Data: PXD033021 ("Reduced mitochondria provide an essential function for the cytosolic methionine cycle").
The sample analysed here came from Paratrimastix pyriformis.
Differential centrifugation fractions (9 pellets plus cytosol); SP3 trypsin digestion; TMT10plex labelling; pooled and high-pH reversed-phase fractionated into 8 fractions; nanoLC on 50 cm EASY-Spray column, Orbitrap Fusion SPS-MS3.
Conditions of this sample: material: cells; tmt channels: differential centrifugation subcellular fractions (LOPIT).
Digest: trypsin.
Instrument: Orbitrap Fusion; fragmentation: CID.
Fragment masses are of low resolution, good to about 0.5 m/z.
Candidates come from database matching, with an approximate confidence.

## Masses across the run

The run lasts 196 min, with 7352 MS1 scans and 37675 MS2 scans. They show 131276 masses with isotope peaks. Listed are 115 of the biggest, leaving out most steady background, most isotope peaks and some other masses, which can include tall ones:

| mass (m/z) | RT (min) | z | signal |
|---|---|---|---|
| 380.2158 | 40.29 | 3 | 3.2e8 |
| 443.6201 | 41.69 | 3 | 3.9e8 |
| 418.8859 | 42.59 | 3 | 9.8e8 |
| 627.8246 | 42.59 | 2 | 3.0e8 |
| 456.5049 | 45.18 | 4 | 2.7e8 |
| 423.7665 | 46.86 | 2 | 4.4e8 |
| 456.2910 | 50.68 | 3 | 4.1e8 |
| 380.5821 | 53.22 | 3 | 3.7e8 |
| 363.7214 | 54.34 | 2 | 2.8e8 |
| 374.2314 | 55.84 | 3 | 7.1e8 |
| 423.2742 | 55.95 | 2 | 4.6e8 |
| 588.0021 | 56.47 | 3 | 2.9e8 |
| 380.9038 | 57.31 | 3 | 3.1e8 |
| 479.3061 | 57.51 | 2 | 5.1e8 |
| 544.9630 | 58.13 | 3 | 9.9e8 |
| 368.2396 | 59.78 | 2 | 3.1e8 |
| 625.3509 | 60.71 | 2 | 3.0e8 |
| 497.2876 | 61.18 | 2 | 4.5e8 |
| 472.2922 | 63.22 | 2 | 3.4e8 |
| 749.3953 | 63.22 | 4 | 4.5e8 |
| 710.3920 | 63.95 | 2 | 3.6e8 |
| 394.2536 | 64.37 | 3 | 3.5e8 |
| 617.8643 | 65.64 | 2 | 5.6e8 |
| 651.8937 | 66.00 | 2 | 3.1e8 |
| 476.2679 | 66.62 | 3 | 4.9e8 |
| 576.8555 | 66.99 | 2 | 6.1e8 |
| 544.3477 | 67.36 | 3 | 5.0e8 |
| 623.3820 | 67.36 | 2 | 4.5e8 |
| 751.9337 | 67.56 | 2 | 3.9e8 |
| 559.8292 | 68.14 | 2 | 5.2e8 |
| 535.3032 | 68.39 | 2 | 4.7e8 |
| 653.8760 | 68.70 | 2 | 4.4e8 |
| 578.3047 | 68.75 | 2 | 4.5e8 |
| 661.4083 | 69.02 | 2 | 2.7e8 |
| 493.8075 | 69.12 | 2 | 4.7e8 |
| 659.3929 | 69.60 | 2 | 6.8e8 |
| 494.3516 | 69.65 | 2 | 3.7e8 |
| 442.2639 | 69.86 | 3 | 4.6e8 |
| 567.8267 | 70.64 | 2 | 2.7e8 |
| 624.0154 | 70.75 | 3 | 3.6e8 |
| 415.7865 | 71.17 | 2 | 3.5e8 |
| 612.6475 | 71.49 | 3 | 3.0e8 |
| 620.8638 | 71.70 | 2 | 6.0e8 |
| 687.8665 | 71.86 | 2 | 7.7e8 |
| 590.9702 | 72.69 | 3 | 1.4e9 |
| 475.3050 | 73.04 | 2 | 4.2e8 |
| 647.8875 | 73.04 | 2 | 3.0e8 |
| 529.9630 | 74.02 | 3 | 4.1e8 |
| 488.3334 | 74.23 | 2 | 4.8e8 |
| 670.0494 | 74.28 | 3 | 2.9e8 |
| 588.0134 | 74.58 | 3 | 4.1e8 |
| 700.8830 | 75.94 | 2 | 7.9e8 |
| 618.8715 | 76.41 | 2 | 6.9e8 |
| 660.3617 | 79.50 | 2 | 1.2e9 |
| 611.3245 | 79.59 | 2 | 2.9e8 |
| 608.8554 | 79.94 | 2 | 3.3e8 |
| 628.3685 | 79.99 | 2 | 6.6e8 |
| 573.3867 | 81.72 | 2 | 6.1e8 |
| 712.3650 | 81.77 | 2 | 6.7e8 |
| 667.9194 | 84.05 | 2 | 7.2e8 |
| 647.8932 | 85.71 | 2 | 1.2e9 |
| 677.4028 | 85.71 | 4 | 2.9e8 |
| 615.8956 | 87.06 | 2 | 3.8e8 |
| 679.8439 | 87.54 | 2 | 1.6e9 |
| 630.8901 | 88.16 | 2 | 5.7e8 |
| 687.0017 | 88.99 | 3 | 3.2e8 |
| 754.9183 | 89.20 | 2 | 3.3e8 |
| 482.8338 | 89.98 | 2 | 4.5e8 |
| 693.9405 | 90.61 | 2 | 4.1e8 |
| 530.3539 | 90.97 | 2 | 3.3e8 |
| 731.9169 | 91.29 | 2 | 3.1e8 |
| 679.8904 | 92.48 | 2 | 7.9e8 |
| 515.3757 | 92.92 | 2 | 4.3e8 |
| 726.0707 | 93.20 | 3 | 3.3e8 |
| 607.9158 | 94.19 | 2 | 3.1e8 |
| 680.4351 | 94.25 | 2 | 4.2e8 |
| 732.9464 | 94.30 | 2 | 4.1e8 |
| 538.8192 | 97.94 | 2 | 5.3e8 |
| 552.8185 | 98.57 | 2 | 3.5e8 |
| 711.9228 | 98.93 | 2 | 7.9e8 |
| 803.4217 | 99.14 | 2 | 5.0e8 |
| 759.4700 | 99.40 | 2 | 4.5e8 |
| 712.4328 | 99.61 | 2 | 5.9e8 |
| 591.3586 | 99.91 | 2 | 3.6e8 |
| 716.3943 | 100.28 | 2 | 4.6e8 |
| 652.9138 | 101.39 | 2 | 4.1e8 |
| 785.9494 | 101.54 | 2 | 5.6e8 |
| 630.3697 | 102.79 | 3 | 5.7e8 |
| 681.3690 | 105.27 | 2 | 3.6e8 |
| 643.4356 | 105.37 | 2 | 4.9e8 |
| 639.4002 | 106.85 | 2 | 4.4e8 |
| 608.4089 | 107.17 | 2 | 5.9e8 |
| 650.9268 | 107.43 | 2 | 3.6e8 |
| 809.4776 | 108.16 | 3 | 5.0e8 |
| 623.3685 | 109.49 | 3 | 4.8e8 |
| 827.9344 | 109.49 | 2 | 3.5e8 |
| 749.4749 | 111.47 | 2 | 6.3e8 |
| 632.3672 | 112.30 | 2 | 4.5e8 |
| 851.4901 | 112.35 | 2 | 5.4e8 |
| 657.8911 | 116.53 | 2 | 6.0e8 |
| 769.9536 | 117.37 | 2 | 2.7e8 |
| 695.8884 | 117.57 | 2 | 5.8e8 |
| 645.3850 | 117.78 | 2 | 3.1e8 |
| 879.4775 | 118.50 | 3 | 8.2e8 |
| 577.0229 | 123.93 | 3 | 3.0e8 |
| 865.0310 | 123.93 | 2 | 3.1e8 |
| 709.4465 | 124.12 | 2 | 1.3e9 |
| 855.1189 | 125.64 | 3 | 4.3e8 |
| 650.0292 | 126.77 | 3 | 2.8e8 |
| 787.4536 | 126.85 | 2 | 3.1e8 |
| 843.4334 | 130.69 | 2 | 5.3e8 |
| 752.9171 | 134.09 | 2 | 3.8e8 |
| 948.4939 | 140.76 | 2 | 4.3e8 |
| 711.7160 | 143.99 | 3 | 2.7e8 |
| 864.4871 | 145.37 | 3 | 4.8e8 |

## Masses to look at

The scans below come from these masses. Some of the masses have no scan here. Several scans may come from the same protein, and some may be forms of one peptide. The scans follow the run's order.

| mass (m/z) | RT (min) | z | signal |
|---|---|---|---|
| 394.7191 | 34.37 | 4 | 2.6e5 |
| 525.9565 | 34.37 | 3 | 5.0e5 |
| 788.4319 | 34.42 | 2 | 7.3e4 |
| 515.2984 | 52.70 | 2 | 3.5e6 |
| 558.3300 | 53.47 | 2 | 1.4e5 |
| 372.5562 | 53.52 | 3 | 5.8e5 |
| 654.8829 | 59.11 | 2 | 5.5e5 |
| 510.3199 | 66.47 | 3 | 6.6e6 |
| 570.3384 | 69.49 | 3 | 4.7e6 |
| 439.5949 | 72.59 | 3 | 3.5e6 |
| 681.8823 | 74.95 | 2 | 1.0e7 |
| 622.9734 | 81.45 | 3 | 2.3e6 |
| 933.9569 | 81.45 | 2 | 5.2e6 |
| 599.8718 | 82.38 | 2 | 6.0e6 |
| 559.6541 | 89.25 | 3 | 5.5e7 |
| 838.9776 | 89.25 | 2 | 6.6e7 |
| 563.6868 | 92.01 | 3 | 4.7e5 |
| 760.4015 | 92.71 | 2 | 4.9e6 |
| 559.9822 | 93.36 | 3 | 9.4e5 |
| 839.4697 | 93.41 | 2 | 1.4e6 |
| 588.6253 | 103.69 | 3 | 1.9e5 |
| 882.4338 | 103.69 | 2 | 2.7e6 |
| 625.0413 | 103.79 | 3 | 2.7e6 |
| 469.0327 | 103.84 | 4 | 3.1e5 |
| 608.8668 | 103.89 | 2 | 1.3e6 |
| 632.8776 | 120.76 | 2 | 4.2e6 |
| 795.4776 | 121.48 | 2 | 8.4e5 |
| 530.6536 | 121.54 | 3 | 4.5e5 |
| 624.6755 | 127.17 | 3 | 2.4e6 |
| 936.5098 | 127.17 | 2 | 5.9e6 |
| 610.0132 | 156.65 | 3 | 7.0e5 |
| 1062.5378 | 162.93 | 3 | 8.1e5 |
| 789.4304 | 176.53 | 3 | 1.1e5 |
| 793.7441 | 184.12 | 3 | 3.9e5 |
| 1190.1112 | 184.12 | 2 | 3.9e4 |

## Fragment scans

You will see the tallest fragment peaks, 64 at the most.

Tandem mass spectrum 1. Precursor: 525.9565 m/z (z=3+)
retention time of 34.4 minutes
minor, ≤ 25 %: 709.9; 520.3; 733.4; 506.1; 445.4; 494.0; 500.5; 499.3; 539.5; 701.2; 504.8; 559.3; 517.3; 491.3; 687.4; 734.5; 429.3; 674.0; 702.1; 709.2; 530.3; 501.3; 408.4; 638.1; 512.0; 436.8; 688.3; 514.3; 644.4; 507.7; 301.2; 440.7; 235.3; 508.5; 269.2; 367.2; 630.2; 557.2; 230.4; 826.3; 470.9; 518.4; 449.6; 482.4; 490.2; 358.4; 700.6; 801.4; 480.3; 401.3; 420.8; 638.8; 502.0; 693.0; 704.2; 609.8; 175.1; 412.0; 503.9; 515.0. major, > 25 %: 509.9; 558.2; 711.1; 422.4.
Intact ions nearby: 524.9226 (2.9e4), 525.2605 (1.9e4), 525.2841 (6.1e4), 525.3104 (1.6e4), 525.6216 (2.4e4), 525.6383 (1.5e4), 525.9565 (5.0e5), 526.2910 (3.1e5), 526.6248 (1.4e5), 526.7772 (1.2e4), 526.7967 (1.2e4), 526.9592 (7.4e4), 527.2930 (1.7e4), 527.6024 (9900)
Potential peptides:
1. [+229.1629]-AGAEERPHPLGGR: 99%
Source protein: UDENN FLCN/SMCR8-type domain-containing protein (PAPYR_2929, A0ABQ8UQH8)
Assigned peaks:
301.2: b1
367.2: y7(2+)
422.4: b6(2+)
429.3: b3
445.4: y8(2+)
499.3: y5
509.9: y9(2+)
520.3: prec-H2O(3+)
539.5: b8(2+)
558.2: b4
559.3: b4 13C
644.4: b10(2+)
687.4: b5
688.3: b5 13C
701.2: b12(2+)
733.4: y7
734.5: y7 13C

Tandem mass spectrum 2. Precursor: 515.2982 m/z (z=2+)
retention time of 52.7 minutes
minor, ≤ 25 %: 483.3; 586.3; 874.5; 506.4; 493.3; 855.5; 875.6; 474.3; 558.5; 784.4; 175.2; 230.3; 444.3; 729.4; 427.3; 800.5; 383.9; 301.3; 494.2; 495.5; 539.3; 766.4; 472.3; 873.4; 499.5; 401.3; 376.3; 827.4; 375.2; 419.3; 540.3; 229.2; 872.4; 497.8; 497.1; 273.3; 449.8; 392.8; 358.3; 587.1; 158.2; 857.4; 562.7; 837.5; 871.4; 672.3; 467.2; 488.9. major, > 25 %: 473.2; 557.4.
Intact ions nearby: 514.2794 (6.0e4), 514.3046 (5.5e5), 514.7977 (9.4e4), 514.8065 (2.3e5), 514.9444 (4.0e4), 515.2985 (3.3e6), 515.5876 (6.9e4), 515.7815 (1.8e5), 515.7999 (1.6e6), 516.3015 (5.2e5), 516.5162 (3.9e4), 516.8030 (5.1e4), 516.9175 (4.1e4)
Potential peptides:
1. [+229.1629]-AGDLPTAR: 99%
Source protein: Pre-mRNA-processing factor 6 (PAPYR_10087, A0ABQ8U9I2)
Assigned peaks:
175.2: y1
301.3: b1
427.3: y4-NH3
444.3: y4
473.2: b3
474.3: b3 13C
506.4: prec-H2O(2+)
539.3: y5-H2O
557.4: y5
558.5: y5 13C
586.3: b4
587.1: b4 13C
729.4: y7
784.4: b6
855.5: b7

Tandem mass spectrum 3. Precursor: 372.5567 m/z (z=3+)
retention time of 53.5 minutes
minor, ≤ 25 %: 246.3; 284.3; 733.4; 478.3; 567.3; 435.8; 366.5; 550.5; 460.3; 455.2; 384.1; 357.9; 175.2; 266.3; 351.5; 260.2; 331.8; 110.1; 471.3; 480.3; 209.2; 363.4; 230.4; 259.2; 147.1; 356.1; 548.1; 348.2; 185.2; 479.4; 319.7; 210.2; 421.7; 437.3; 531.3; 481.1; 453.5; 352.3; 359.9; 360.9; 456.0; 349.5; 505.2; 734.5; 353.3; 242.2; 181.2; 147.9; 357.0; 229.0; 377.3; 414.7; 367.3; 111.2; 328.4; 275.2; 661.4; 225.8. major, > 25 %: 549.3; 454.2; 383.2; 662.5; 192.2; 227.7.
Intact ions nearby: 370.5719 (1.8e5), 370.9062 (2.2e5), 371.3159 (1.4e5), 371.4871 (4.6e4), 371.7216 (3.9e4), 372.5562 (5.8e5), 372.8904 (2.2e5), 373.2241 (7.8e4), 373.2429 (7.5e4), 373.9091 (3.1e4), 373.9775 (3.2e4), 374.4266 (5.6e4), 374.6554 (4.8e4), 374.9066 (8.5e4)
Potential peptides:
1. [+229.1629]-FTAIAHAR: 99%
Source protein: Peptidase M28 domain-containing protein (PAPYR_2383, A0ABQ8US22)
Assigned peaks:
110.1: imm. H
175.2: y1
192.2: y3(2+)
227.7: y4(2+)
246.3: y2
284.3: y5(2+)
319.7: y6(2+)
331.8: b4(2+)
383.2: y3
384.1: y3 13C
435.8: b6(2+)
454.2: y4
455.2: y4 13C
460.3: b2-H2O
471.3: b7(2+)
478.3: b2
479.4: b2 13C
549.3: b3
550.5: b3 13C
567.3: y5
662.5: b4
733.4: b5
734.5: b5 13C

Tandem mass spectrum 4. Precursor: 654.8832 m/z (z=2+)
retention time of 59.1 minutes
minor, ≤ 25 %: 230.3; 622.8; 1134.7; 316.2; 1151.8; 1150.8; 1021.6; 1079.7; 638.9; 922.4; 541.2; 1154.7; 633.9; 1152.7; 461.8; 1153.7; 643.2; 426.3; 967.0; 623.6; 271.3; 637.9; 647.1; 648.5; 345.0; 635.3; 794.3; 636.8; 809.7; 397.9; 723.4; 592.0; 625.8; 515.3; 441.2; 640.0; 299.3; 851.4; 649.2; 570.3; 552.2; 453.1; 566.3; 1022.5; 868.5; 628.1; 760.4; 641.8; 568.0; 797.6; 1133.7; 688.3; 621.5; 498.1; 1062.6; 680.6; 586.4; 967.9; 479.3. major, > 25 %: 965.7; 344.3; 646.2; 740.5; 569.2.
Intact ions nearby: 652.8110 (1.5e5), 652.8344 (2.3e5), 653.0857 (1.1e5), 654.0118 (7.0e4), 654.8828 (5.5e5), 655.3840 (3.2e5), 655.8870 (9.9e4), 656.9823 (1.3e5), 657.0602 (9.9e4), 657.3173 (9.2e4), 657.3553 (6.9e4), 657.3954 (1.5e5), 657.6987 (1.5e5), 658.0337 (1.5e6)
Potential peptides:
1. [+229.1629]-NPQPGAGAVLR: 99%
Source protein: UDENN FLCN/SMCR8-type domain-containing protein (PAPYR_2929, A0ABQ8UQH8)
Assigned peaks:
271.3: y2-NH3
316.2: a1
344.3: b1
515.3: y5
541.2: a3
552.2: b3-NH3
569.2: b3
570.3: b3 13C
646.2: prec-H2O(2+)
648.5: b4-H2O
740.5: y8
794.3: b6
922.4: b8
965.7: y10
1021.6: b9
1022.5: b9 13C
1134.7: b10

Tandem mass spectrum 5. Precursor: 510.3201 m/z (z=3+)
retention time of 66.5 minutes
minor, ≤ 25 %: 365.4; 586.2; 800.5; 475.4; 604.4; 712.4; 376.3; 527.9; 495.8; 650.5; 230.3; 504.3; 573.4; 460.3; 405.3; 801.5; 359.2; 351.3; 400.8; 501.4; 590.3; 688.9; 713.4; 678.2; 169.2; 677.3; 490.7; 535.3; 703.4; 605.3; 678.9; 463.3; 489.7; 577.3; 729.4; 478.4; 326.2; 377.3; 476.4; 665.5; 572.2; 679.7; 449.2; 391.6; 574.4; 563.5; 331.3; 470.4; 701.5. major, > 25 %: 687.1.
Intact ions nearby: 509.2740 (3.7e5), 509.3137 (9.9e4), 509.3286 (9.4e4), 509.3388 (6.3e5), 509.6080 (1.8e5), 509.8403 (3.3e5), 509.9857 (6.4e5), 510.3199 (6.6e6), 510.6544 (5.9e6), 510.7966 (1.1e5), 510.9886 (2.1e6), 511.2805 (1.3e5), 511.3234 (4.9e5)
Potential peptides:
1. [+229.1629]-ETLRPVEVK[+229.1629]: 99%
Source protein: Sec16 Sec23-binding domain-containing protein (PAPYR_5208, A0ABQ8ULS4)
Assigned peaks:
359.2: b1
365.4: b4(2+)
376.3: y1
377.3: y1 13C
400.8: y5(2+)
460.3: b2
475.4: y2
476.4: y2 13C
527.9: b7(2+)
573.4: b3
574.4: b3 13C
586.2: y8(2+)
604.4: y3
605.3: y3 13C
712.4: b4-NH3
713.4: b4-NH3 13C
800.5: y5
801.5: y5 13C

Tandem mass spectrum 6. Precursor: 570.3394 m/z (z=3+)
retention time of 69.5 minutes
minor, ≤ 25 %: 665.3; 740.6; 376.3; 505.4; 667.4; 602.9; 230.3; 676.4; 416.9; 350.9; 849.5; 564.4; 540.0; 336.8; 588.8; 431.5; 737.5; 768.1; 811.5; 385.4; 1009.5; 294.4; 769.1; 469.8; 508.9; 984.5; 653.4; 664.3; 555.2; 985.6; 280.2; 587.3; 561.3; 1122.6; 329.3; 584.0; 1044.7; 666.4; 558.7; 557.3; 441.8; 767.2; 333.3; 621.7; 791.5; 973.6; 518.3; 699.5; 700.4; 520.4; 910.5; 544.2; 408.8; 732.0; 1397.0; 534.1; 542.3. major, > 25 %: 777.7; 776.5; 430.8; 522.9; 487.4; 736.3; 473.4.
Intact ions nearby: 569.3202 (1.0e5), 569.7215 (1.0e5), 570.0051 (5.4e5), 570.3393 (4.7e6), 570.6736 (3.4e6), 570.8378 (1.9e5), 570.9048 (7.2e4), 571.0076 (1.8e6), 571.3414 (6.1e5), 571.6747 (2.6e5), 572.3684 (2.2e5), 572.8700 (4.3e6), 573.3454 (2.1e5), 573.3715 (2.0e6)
Potential peptides:
1. [+229.1629]-K[+229.1629]IC[+57.0215]IAC[+57.0215]EK[+229.1629]: 99%
Source protein: AP-1 complex subunit gamma (PAPYR_5154, A0ABQ8UI29)
Assigned peaks:
294.4: b1(2+)
333.3: y3(2+)
350.9: b2(2+)
376.3: y1
430.8: b3(2+)
487.4: b4(2+) or y2-H2O
505.4: y2 or y6(2+)
522.9: b5(2+)
564.4: prec-H2O(3+)
587.3: b1
602.9: b6(2+)
665.3: y3
666.4: y3 13C
667.4: b7(2+)
736.3: y4
737.5: y4 13C
849.5: y5
973.6: b4
1009.5: y6
1044.7: b5
1122.6: y7

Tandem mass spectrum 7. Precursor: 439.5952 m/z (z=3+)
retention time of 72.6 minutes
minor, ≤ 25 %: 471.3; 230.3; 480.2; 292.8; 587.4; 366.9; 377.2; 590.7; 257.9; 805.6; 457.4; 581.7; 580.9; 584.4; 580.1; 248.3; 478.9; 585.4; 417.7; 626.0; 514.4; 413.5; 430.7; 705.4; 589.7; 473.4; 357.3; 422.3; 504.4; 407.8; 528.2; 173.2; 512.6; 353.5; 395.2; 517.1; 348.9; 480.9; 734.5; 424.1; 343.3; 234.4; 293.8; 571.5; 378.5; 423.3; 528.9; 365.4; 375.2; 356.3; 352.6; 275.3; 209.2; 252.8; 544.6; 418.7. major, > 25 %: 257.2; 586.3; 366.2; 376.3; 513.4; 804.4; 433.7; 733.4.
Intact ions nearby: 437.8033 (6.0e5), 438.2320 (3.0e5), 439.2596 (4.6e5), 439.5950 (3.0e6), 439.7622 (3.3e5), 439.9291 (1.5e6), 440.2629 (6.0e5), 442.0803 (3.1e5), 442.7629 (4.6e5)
Potential peptides:
1. [+229.1629]-LQDFAHK[+229.1629]: 99%
Source protein: Sec16 Sec23-binding domain-containing protein (PAPYR_5208, A0ABQ8ULS4)
Assigned peaks:
257.2: y2(2+)
292.8: y3(2+)
343.3: b1
366.2: y4(2+)
376.3: y1
377.2: y1 13C
433.7: prec-H2O(3+)
471.3: b2
478.9: y6-H2O(2+)
513.4: y2
514.4: y2 13C
584.4: y3
586.3: b3
587.4: b3 13C
733.4: b4
734.5: b4 13C
804.4: b5
805.6: b5 13C

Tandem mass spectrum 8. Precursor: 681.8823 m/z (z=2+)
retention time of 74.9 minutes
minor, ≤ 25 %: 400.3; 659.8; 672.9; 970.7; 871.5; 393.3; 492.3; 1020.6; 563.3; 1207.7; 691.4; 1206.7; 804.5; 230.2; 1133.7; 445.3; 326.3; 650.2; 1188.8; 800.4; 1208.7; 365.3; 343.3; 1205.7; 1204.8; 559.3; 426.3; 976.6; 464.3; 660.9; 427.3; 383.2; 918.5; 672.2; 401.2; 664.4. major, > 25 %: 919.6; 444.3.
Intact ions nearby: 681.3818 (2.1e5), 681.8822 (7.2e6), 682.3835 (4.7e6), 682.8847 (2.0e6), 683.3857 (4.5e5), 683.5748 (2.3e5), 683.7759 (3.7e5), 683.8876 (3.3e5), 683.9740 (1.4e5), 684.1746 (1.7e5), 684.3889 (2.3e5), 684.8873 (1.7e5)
Potential peptides:
1. [+229.1629]-YVAQLDTPAR: 99%
Source protein: Sec16 Sec23-binding domain-containing protein (PAPYR_5208, A0ABQ8ULS4)
Assigned peaks:
326.3: y3-NH3
343.3: y3
365.3: a1
393.3: b1
426.3: y4-H2O
444.3: y4
445.3: y4 13C
464.3: a2
492.3: b2
559.3: y5
563.3: b3
672.9: prec-H2O(2+)
691.4: b4
800.4: y7
804.5: b5
871.5: y8
919.6: b6
970.7: y9
1020.6: b7
1188.8: b9

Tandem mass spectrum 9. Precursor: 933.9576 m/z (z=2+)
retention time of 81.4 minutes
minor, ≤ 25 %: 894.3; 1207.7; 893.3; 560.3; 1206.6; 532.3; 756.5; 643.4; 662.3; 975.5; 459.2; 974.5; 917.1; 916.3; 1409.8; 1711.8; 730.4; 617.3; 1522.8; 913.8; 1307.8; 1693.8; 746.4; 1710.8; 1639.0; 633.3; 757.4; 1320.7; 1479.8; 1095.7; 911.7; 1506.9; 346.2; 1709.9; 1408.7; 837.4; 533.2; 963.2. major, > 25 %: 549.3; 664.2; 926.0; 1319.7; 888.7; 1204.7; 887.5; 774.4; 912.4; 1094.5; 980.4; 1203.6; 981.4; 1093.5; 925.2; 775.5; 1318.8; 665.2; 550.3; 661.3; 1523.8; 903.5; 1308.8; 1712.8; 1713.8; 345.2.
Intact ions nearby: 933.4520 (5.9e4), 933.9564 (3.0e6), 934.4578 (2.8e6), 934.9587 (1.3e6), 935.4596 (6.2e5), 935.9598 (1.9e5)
Potential peptides:
1. [+229.1629]-DNTTIISGGDDC[+57.0215]TLR: 99%
Source protein: U3 small nucleolar RNA-associated protein 15 (PAPYR_1865, A0ABQ8UVH2)
Assigned peaks:
345.2: b1
459.2: b2
532.3: a3 or y4-NH3
549.3: y4
550.3: y4 13C
560.3: b3
633.3: a4
643.4: b4-H2O
661.3: b4
662.3: b4 13C
664.2: y5
665.2: y5 13C
746.4: a5
756.5: b5-H2O
774.4: b5
887.5: b6
893.3: y8
925.2: prec-H2O(2+)
974.5: b7
980.4: y9
1093.5: y10
1203.6: b10
1206.6: y11
1307.8: y12
1408.7: y13
1522.8: y14

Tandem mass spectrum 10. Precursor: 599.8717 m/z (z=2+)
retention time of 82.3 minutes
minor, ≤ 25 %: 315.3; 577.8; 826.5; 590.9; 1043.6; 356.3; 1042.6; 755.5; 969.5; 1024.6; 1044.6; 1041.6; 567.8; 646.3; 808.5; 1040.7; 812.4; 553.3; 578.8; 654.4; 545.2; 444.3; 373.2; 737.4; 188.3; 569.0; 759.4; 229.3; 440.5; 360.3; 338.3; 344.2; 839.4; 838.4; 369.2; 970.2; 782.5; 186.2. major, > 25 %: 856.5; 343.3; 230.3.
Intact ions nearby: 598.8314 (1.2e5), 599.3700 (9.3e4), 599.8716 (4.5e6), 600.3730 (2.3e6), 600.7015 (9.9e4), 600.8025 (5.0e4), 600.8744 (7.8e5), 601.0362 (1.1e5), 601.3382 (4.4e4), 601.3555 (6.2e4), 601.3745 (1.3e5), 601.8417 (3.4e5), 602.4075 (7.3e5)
Potential peptides:
1. [+229.1629]-LPLTTAPTR: 99%
Source protein: AP-1 complex subunit gamma (PAPYR_5154, A0ABQ8UI29)
Assigned peaks:
315.3: a1
343.3: b1
356.3: y3-NH3
545.2: y5
553.3: b3
590.9: prec-H2O(2+)
646.3: y6
654.4: b4
737.4: b5-H2O
755.5: b5
808.5: b6-H2O
826.5: b6
856.5: y8
1024.6: b8

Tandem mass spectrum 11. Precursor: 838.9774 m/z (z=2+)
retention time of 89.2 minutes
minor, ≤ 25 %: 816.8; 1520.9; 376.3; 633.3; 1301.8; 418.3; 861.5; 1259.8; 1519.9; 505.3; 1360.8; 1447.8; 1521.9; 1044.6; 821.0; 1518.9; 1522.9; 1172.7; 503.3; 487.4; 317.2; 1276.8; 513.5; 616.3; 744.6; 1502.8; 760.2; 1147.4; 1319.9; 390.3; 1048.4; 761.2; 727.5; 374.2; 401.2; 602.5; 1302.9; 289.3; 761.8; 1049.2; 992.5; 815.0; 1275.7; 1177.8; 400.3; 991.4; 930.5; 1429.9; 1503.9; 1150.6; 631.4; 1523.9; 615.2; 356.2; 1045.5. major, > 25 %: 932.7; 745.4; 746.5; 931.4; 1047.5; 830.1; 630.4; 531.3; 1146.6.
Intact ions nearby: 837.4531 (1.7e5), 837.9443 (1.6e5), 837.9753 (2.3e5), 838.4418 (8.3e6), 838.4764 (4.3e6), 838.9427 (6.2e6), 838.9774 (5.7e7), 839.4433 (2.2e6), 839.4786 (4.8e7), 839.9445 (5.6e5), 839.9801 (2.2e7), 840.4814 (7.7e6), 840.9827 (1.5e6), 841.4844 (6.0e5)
Potential peptides:
1. [+229.1629]-STLVDADIQEK[+229.1629]: 99%
Source protein: Cofilin (PAPYR_2165, A0ABQ8UTA7)
Assigned peaks:
289.3: a1
317.2: b1
376.3: y1
390.3: a2
400.3: b2-H2O
418.3: b2
487.4: y2-H2O
503.3: a3
505.3: y2
513.5: b3-H2O
531.3: b3
602.5: a4
616.3: y3-NH3
630.4: b4
631.4: b4 13C
633.3: y3
727.5: b5-H2O
745.4: b5
830.1: prec-H2O(2+)
861.5: y5
931.4: b7
932.7: y6
1044.6: b8
1045.5: b8 13C
1047.5: y7
1048.4: y7 13C
1146.6: y8
1172.7: b9
1259.8: y9
1301.8: b10
1302.9: b10 13C
1360.8: y10

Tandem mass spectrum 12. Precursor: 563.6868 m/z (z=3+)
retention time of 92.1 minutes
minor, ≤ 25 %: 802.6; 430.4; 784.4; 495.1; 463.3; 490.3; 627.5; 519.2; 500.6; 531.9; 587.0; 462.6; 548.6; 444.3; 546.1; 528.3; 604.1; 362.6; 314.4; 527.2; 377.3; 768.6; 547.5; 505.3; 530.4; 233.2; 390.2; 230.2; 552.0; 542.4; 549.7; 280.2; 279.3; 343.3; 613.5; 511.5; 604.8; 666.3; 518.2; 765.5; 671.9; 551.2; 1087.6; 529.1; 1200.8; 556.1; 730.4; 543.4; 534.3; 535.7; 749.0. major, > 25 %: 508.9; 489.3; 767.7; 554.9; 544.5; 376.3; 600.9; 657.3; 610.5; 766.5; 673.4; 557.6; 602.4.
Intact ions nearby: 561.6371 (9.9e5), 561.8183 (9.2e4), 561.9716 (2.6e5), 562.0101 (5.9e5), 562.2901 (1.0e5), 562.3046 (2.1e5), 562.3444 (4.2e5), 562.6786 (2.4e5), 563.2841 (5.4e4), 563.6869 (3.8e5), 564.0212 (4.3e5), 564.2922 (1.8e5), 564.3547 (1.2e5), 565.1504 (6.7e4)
Potential peptides:
1. [+229.1629]-RLQPYEALLK[+229.1629]: 99%
Source protein: U3 small nucleolar RNA-associated protein 15 (PAPYR_1865, A0ABQ8UVH2)
Assigned peaks:
314.4: b3(2+)
376.3: y1
377.3: y1 13C
444.3: b5(2+)
489.3: y2
490.3: y2 13C
508.9: b6(2+)
531.9: y7(2+)
544.5: b7(2+)
557.6: prec-H2O(3+)
587.0: y8-H2O(2+)
600.9: b8(2+)
602.4: y3
610.5: b3-NH3
627.5: b3
657.3: b9(2+)
673.4: y4
802.6: y5
1087.6: b7
1200.8: b8

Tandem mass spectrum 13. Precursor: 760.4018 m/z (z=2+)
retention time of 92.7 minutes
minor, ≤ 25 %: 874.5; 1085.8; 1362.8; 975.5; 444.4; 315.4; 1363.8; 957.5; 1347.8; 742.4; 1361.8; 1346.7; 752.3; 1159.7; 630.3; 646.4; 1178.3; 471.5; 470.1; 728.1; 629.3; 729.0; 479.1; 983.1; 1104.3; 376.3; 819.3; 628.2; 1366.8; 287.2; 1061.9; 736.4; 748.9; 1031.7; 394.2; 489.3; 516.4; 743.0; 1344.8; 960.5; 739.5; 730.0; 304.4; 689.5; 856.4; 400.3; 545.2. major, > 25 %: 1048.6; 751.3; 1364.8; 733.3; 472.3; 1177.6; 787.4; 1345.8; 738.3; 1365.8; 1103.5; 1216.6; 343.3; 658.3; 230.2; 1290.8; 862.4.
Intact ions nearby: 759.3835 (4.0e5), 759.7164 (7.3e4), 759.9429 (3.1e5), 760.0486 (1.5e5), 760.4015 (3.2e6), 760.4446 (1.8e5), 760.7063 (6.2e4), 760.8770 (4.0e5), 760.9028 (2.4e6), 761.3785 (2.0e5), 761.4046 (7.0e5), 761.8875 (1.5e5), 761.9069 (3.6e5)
Potential peptides:
1. [+229.1629]-LEWESTQIER: 99%
Source protein: Pre-mRNA-processing factor 6 (PAPYR_10087, A0ABQ8U9I2)
Assigned peaks:
287.2: y2-NH3
343.3: b1
400.3: y3-NH3
444.4: a2
472.3: b2
545.2: y4
628.2: y5-H2O
629.3: y5-NH3
630.3: a3
646.4: y5
658.3: b3
733.3: y6
751.3: prec-H2O(2+)
787.4: b4
856.4: b5-H2O
862.4: y7
874.5: b5
957.5: b6-H2O
975.5: b6
1048.6: y8
1103.5: b7
1177.6: y9
1216.6: b8
1345.8: b9
1346.7: b9 13C

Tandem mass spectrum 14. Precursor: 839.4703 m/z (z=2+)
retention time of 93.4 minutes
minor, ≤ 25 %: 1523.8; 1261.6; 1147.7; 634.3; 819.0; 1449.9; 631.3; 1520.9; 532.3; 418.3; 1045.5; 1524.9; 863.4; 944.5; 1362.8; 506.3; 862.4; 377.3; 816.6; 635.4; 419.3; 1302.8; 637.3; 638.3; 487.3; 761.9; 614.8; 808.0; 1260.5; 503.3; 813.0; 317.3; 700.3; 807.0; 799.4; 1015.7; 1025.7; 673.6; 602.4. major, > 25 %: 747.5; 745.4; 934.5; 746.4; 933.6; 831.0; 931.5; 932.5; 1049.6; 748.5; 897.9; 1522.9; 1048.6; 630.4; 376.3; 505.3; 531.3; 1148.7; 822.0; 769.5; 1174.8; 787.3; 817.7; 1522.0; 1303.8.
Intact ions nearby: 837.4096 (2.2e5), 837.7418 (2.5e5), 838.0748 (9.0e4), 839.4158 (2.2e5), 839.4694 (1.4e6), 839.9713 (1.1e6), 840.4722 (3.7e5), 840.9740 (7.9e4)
Compared with scan 11, the neutral mass is about 0.99 Da heavier. Recurring here: scan 11's b1, b2, b3, b4, b5, b7, y1 and y2.
Potential peptides:
1. [+229.1629]-STLVDADIQ[+0.9840]EK[+229.1629]: 95%
Source protein: Cofilin (PAPYR_2165, A0ABQ8UTA7)
Assigned peaks:
317.3: b1
376.3: y1
418.3: b2
487.3: y2-H2O
503.3: a3
505.3: y2
506.3: y2 13C
531.3: b3
602.4: a4
630.4: b4
631.3: b4 13C
634.3: y3
745.4: b5
747.5: y4
748.5: y4 13C
816.6: b6
862.4: y5
931.5: b7
933.6: y6
1048.6: y7
1147.7: y8
1302.8: b10

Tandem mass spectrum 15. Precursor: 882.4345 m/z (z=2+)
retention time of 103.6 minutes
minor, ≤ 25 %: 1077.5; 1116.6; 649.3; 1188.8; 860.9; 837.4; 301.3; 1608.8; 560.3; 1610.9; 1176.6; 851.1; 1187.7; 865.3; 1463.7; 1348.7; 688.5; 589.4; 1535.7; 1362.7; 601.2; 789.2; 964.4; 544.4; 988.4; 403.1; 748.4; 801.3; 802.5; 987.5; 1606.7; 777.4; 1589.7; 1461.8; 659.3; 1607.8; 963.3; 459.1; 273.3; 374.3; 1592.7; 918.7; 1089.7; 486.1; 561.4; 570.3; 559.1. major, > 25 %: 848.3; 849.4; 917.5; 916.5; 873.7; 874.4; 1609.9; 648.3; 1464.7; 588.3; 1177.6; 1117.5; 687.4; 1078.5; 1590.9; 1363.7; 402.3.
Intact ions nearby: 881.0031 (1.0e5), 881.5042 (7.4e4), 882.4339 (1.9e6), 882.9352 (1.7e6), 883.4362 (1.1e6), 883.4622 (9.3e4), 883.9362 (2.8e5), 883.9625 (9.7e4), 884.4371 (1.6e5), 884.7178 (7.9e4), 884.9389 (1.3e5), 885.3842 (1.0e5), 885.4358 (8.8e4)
Potential peptides:
1. [+229.1629]-ATWVNDAEAC[+57.0215]LER: 99%
Source protein: Pre-mRNA-processing factor 6 (PAPYR_10087, A0ABQ8U9I2)
Assigned peaks:
273.3: a1
301.3: b1
374.3: a2
402.3: b2
403.1: b2 13C
560.3: y4-NH3 or a3
570.3: b3-H2O
588.3: b3
589.4: b3 13C
648.3: y5
649.3: y5 13C
659.3: a4
687.4: b4
688.5: b4 13C
777.4: y6
801.3: b5
848.3: y7
873.7: prec-H2O(2+)
874.4: prec-NH3(2+)
916.5: b6
963.3: y8
987.5: b7
1077.5: y9
1116.6: b8
1176.6: y10
1187.7: b9
1362.7: y11
1463.7: y12
1589.7: b12

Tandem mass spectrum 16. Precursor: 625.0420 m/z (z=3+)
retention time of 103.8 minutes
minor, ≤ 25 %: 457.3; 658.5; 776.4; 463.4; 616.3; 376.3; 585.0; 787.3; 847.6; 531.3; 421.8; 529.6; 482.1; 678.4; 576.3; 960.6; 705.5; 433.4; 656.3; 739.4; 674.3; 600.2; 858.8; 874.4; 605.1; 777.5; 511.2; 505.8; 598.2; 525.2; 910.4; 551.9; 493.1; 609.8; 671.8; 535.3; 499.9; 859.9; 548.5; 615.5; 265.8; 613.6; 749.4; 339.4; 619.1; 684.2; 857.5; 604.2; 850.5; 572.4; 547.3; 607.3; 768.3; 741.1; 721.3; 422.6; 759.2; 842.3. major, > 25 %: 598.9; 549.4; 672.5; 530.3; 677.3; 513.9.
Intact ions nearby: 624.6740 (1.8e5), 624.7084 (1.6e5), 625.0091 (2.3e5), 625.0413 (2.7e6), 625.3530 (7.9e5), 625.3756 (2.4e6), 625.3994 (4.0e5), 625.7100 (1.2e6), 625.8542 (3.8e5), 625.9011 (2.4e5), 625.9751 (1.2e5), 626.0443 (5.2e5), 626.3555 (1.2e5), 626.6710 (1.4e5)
Potential peptides:
1. [+229.1629]-AIYQHALAVFPGK[+229.1629]: 99%
Source protein: Pre-mRNA-processing factor 6 (PAPYR_10087, A0ABQ8U9I2)
Assigned peaks:
376.3: y1
421.8: b5(2+)
433.4: y2
457.3: b6(2+)
513.9: b7(2+)
530.3: y3
531.3: y3 13C
549.4: a3 or b8(2+)
585.0: y9(2+)
598.9: b9(2+)
672.5: b10(2+)
677.3: y4
678.4: y4 13C
705.5: b4
776.4: y5
777.5: y5 13C
787.3: y12(2+)
847.6: y6
960.6: y7

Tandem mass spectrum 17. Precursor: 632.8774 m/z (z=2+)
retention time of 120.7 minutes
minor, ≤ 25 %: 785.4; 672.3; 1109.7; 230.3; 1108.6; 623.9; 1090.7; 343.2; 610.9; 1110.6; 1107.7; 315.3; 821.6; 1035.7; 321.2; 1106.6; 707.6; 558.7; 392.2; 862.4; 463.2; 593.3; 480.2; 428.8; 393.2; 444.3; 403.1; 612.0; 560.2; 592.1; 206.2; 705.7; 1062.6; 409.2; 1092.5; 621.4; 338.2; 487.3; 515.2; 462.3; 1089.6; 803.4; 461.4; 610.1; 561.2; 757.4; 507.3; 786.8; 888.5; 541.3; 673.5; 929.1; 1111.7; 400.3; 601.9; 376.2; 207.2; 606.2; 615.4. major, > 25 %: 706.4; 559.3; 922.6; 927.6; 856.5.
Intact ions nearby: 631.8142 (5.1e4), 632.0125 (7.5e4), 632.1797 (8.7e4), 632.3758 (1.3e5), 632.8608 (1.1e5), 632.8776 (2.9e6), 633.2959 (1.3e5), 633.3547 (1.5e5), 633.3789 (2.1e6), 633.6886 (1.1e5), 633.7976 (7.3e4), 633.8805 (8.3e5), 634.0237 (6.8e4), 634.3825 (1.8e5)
Potential peptides:
1. [+229.1629]-ITDLIAAYR: 99%
Source protein: AP-1 complex subunit gamma (PAPYR_5154, A0ABQ8UI29)
Assigned peaks:
315.3: a1
321.2: y2-NH3
338.2: y2
343.2: b1
392.2: y3-NH3
409.2: y3
444.3: b2
463.2: y4-NH3
480.2: y4
559.3: b3
560.2: b3 13C
593.3: y5
623.9: prec-H2O(2+)
672.3: b4
673.5: b4 13C
706.4: y6
785.4: b5
821.6: y7
856.5: b6
922.6: y8
927.6: b7
1062.6: a8
1090.7: b8

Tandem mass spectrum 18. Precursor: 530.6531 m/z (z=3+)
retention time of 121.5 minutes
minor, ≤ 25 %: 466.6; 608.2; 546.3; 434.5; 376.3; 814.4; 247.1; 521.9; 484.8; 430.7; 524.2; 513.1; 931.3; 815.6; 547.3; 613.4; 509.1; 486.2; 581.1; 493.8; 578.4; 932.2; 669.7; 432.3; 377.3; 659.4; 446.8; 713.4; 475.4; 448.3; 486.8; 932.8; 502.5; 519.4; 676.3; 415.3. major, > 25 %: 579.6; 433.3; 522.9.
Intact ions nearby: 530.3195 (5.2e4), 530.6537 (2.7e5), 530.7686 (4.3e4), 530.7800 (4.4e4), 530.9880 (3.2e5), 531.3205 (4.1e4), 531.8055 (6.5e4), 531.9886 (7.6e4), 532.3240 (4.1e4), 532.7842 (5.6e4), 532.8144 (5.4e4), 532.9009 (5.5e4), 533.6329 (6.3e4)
Potential peptides:
1. [+229.1629]-NTC[+57.0215]ALAAILGK[+229.1629]: 99%
Source protein: RNA 3'-terminal-phosphate cyclase (ATP) (PAPYR_402, A0ABQ8UYE8)
Assigned peaks:
376.3: y1
377.3: y1 13C
430.7: b6(2+)
433.3: y2
434.5: y2 13C
466.6: b7(2+)
522.9: b8(2+)
546.3: y3
547.3: y3 13C
579.6: b9(2+)
608.2: b10(2+)
931.3: b7
932.2: b7 13C

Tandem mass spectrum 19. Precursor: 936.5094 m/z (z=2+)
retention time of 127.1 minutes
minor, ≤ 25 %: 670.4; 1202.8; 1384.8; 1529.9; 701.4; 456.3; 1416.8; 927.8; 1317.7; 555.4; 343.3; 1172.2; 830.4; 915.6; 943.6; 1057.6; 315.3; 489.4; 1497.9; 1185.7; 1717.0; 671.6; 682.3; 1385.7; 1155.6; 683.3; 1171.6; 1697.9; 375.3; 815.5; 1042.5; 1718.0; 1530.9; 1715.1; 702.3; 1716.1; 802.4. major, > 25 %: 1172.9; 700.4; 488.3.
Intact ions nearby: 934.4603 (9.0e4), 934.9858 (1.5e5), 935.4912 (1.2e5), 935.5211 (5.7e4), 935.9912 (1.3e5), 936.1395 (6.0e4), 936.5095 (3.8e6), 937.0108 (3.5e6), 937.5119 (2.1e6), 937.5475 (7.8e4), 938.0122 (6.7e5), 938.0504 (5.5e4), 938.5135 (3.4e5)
Potential peptides:
1. [+229.1629]-IIVDC[+57.0215]LNDPDISIR: 99%
Source protein: AP-1 complex subunit gamma (PAPYR_5154, A0ABQ8UI29)
Assigned peaks:
315.3: a1
343.3: b1
375.3: y3
456.3: b2
488.3: y4
489.4: y4 13C
555.4: b3
670.4: b4
682.3: y6-H2O
700.4: y6
701.4: y6 13C
830.4: b5
915.6: a6
927.8: prec-H2O(2+)
943.6: b6
1057.6: b7
1155.6: b8-NH3
1172.9: b8
1185.7: y10-NH3
1202.8: y10
1317.7: y11
1384.8: b10
1385.7: b10 13C
1416.8: y12
1497.9: b11
1529.9: y13
1530.9: y13 13C
1697.9: b13

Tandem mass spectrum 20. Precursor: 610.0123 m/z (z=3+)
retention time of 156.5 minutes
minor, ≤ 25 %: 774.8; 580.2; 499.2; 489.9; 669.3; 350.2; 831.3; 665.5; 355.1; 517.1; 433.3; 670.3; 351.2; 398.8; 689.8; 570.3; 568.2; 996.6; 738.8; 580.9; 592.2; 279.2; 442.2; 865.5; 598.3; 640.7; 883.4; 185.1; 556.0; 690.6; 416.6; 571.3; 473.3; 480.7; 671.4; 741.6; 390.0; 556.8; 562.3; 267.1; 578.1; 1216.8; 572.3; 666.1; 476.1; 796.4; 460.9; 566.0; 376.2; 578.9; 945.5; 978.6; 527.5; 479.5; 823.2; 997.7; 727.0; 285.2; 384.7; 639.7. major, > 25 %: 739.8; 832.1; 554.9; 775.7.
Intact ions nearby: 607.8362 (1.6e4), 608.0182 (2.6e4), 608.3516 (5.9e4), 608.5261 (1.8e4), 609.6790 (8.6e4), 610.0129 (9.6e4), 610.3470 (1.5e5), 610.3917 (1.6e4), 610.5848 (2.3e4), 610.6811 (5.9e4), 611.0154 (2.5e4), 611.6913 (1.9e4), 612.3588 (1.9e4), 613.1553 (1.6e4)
Potential peptides:
1. [+229.1629]-ILNPESLYGIPVFH: 99%
Source protein: Aldose reductase A (PAPYR_6371, A0ABQ8UFD7)
Assigned peaks:
442.2: b6(2+)
489.9: b7-H2O(2+)
499.2: y4
517.1: y9(2+)
570.3: b3
571.3: b3 13C
580.2: b8(2+)
665.5: b10(2+)
669.3: y6
670.3: y6 13C
865.5: b6-H2O
883.4: b6
996.6: b7
997.7: b7 13C

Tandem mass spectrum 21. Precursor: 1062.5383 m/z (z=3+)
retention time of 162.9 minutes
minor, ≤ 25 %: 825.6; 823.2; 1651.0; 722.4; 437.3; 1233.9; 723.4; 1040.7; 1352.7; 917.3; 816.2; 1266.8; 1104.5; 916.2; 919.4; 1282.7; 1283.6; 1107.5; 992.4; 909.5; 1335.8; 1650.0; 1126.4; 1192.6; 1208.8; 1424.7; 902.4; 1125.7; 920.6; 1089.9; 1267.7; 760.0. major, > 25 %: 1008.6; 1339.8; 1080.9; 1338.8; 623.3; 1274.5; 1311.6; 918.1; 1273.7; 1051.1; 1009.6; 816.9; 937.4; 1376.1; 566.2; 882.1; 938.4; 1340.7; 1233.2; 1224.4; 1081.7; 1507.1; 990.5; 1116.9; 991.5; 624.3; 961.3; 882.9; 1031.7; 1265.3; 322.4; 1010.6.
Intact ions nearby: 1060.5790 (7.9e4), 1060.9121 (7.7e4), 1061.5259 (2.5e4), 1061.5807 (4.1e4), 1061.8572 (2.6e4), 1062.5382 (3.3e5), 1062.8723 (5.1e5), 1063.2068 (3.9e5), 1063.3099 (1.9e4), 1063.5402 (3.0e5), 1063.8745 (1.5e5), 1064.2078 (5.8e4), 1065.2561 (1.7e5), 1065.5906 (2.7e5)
Potential peptides:
1. [+229.1629]-TGQLSWSDSFPTLLASGTVANTVGEDFR: 99%
Source protein: Sec16 Sec23-binding domain-containing protein (PAPYR_5208, A0ABQ8ULS4)
Assigned peaks:
322.4: y2
437.3: y3
566.2: y4
623.3: y5
624.3: y5 13C
722.4: y6
823.2: y7
825.6: y16(2+)
882.1: b14(2+)
902.4: b6
919.4: y8-H2O
937.4: y8
938.4: y8 13C
961.3: b16(2+)
990.5: y9-H2O
1008.6: y9
1009.6: y9 13C
1089.9: b19(2+) or y21-H2O(2+)
1104.5: b8
1107.5: y10
1208.8: y11
1335.8: y25(2+)
1338.8: b10
1352.7: y13
1650.0: y16 or b13

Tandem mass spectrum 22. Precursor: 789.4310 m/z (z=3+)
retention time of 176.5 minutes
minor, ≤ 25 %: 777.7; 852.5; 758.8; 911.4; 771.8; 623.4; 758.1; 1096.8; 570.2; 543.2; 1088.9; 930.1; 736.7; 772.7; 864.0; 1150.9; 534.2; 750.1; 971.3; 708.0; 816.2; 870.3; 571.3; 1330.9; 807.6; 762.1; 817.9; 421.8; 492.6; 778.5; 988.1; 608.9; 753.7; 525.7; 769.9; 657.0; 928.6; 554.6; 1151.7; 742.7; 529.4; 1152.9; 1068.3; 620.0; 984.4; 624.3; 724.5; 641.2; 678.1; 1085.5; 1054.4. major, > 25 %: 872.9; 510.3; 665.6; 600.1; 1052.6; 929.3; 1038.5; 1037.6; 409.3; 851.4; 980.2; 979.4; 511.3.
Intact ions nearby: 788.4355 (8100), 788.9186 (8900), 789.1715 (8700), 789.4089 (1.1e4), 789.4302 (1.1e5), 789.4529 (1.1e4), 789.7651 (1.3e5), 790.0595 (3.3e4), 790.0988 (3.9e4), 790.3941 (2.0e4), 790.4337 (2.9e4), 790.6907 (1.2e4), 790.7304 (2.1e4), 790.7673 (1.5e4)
Potential peptides:
1. [+229.1629]-AIGVSNVGGTMLWDILTYAR: 99%
Source protein: Aldose reductase A (PAPYR_6371, A0ABQ8UFD7)
Assigned peaks:
409.3: y3
510.3: y4
511.3: y4 13C
570.2: b4
600.1: b11-H2O(2+)
608.9: b11(2+)
623.4: y5
624.3: y5 13C
641.2: y10(2+)
665.6: b12(2+)
758.8: b13(2+)
816.2: b14(2+)
851.4: y7
872.9: b15(2+)
929.3: b16(2+)
1037.6: y8
1085.5: b10
1096.8: b19(2+)

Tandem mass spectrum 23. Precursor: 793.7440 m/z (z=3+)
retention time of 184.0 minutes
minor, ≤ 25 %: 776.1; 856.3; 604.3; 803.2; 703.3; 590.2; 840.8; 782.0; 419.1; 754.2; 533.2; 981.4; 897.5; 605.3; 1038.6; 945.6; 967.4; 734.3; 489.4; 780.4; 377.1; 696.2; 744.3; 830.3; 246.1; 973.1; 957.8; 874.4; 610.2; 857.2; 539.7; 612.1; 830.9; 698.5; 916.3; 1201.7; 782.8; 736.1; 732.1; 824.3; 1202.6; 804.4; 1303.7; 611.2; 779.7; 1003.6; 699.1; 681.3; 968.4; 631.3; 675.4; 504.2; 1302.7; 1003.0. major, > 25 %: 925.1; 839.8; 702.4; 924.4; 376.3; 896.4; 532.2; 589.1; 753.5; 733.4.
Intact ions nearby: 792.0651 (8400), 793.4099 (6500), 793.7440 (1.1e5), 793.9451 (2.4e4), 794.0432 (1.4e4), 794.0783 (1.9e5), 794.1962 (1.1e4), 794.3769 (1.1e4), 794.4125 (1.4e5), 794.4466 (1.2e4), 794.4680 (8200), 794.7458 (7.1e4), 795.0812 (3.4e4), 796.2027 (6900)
Potential peptides:
1. [+42.0106]-MMNLGITADPAALAAYEDLK[+229.1629]: 99%
Source protein: Cofilin (PAPYR_2165, A0ABQ8UTA7)
Assigned peaks:
376.3: y1
377.1: y1 13C
419.1: b3
489.4: y2
504.2: a4
532.2: b4
533.2: b4 13C
589.1: b5
590.2: b5 13C
604.3: y3
696.2: y11(2+)
702.4: b6
703.3: b6 13C
733.4: y4
734.3: y4 13C
744.3: y12-H2O(2+)
753.5: y12(2+)
780.4: y13-NH3(2+) or y13-H2O(2+)
803.2: b7
804.4: b7 13C
839.8: y14(2+)
874.4: b8
896.4: y5
897.5: y5 13C
924.4: y16(2+)
967.4: y6
968.4: y6 13C
981.4: y17(2+)

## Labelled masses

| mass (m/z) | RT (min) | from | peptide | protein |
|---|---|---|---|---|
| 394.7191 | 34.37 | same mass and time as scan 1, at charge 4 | [+229.1629]-AGAEERPHPLGGR | UDENN FLCN/SMCR8-type domain-containing protein (A0ABQ8UQH8) |
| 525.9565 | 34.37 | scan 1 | [+229.1629]-AGAEERPHPLGGR | UDENN FLCN/SMCR8-type domain-containing protein (A0ABQ8UQH8) |
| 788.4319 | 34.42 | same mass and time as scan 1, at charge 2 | [+229.1629]-AGAEERPHPLGGR | UDENN FLCN/SMCR8-type domain-containing protein (A0ABQ8UQH8) |
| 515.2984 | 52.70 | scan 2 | [+229.1629]-AGDLPTAR | Pre-mRNA-processing factor 6 (A0ABQ8U9I2) |
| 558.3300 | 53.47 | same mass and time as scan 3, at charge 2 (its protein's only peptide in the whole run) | [+229.1629]-FTAIAHAR | Peptidase M28 domain-containing protein (A0ABQ8US22) (rests on one peptide) |
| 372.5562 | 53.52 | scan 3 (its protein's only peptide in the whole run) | [+229.1629]-FTAIAHAR | Peptidase M28 domain-containing protein (A0ABQ8US22) (rests on one peptide) |
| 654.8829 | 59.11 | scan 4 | [+229.1629]-NPQPGAGAVLR | UDENN FLCN/SMCR8-type domain-containing protein (A0ABQ8UQH8) |
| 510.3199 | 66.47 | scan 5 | [+229.1629]-ETLRPVEVK[+229.1629] | Sec16 Sec23-binding domain-containing protein (A0ABQ8ULS4) |
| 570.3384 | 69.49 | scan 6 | [+229.1629]-K[+229.1629]IC[+57.0215]IAC[+57.0215]EK[+229.1629] | AP-1 complex subunit gamma (A0ABQ8UI29) |
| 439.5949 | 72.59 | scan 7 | [+229.1629]-LQDFAHK[+229.1629] | Sec16 Sec23-binding domain-containing protein (A0ABQ8ULS4) |
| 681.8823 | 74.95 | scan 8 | [+229.1629]-YVAQLDTPAR | Sec16 Sec23-binding domain-containing protein (A0ABQ8ULS4) |
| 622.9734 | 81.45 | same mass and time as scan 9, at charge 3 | [+229.1629]-DNTTIISGGDDC[+57.0215]TLR | U3 small nucleolar RNA-associated protein 15 (A0ABQ8UVH2) |
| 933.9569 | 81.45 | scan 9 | [+229.1629]-DNTTIISGGDDC[+57.0215]TLR | U3 small nucleolar RNA-associated protein 15 (A0ABQ8UVH2) |
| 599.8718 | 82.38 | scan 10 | [+229.1629]-LPLTTAPTR | AP-1 complex subunit gamma (A0ABQ8UI29) |
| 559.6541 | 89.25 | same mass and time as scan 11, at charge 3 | [+229.1629]-STLVDADIQEK[+229.1629] | Cofilin (A0ABQ8UTA7) |
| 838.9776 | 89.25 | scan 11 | [+229.1629]-STLVDADIQEK[+229.1629] | Cofilin (A0ABQ8UTA7) |
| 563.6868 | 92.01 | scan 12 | [+229.1629]-RLQPYEALLK[+229.1629] | U3 small nucleolar RNA-associated protein 15 (A0ABQ8UVH2) |
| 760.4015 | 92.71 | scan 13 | [+229.1629]-LEWESTQIER | Pre-mRNA-processing factor 6 (A0ABQ8U9I2) |
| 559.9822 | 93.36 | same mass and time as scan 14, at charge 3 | [+229.1629]-STLVDADIQ[+0.9840]EK[+229.1629] | Cofilin (A0ABQ8UTA7) |
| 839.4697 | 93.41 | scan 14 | [+229.1629]-STLVDADIQ[+0.9840]EK[+229.1629] | Cofilin (A0ABQ8UTA7) |
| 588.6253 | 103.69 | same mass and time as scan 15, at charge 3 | [+229.1629]-ATWVNDAEAC[+57.0215]LER | Pre-mRNA-processing factor 6 (A0ABQ8U9I2) |
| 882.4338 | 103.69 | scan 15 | [+229.1629]-ATWVNDAEAC[+57.0215]LER | Pre-mRNA-processing factor 6 (A0ABQ8U9I2) |
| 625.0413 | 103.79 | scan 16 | [+229.1629]-AIYQHALAVFPGK[+229.1629] | Pre-mRNA-processing factor 6 (A0ABQ8U9I2) |
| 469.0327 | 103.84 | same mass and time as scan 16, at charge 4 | [+229.1629]-AIYQHALAVFPGK[+229.1629] | Pre-mRNA-processing factor 6 (A0ABQ8U9I2) |
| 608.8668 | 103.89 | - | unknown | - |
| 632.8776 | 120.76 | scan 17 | [+229.1629]-ITDLIAAYR | AP-1 complex subunit gamma (A0ABQ8UI29) |
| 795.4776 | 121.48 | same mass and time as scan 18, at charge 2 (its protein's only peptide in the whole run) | [+229.1629]-NTC[+57.0215]ALAAILGK[+229.1629] | RNA 3'-terminal-phosphate cyclase (ATP) (A0ABQ8UYE8) (rests on one peptide) |
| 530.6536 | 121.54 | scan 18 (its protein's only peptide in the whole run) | [+229.1629]-NTC[+57.0215]ALAAILGK[+229.1629] | RNA 3'-terminal-phosphate cyclase (ATP) (A0ABQ8UYE8) (rests on one peptide) |
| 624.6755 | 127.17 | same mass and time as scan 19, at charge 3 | [+229.1629]-IIVDC[+57.0215]LNDPDISIR | AP-1 complex subunit gamma (A0ABQ8UI29) |
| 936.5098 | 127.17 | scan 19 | [+229.1629]-IIVDC[+57.0215]LNDPDISIR | AP-1 complex subunit gamma (A0ABQ8UI29) |
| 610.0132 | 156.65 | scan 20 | [+229.1629]-ILNPESLYGIPVFH | Aldose reductase A (A0ABQ8UFD7) |
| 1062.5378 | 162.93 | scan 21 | [+229.1629]-TGQLSWSDSFPTLLASGTVANTVGEDFR | Sec16 Sec23-binding domain-containing protein (A0ABQ8ULS4) |
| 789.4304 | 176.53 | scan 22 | [+229.1629]-AIGVSNVGGTMLWDILTYAR | Aldose reductase A (A0ABQ8UFD7) |
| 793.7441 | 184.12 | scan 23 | [+42.0106]-MMNLGITADPAALAAYEDLK[+229.1629] | Cofilin (A0ABQ8UTA7) |
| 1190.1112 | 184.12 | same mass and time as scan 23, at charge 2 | [+42.0106]-MMNLGITADPAALAAYEDLK[+229.1629] | Cofilin (A0ABQ8UTA7) |

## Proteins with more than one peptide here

- Scans 1 and 4: 2 peptides of UDENN FLCN/SMCR8-type domain-containing protein (PAPYR_2929, A0ABQ8UQH8). These scans cover residues 661-673 and 983-993 of its 1043 residues.
- Scans 2, 13, 15 and 16: 4 peptides of Pre-mRNA-processing factor 6 (PAPYR_10087, A0ABQ8U9I2). These scans cover residues 171-183, 191-203, 293-300 and 323-332 of its 527 residues.
- Scans 5, 7, 8 and 21: 4 peptides of Sec16 Sec23-binding domain-containing protein (PAPYR_5208, A0ABQ8ULS4). These scans cover residues 10-37, 634-643, 856-864 and 1051-1057 of its 1128 residues.
- Scans 6, 10, 17 and 19: 4 peptides of AP-1 complex subunit gamma (PAPYR_5154, A0ABQ8UI29). These scans cover residues 390-403, 444-451, 587-595 and 618-626 of its 689 residues.
- Scans 9 and 12: 2 peptides of U3 small nucleolar RNA-associated protein 15 (PAPYR_1865, A0ABQ8UVH2). These scans cover residues 167-181 and 433-442 of its 606 residues.
- Scans 11, 14 and 23: 2 peptides of Cofilin (PAPYR_2165, A0ABQ8UTA7). These scans cover residues 1-20 and 122-132 of its 140 residues.
- Scans 20 and 22: 2 peptides of Aldose reductase A (PAPYR_6371, A0ABQ8UFD7). These scans cover residues 548-567 and 692-705 of its 705 residues.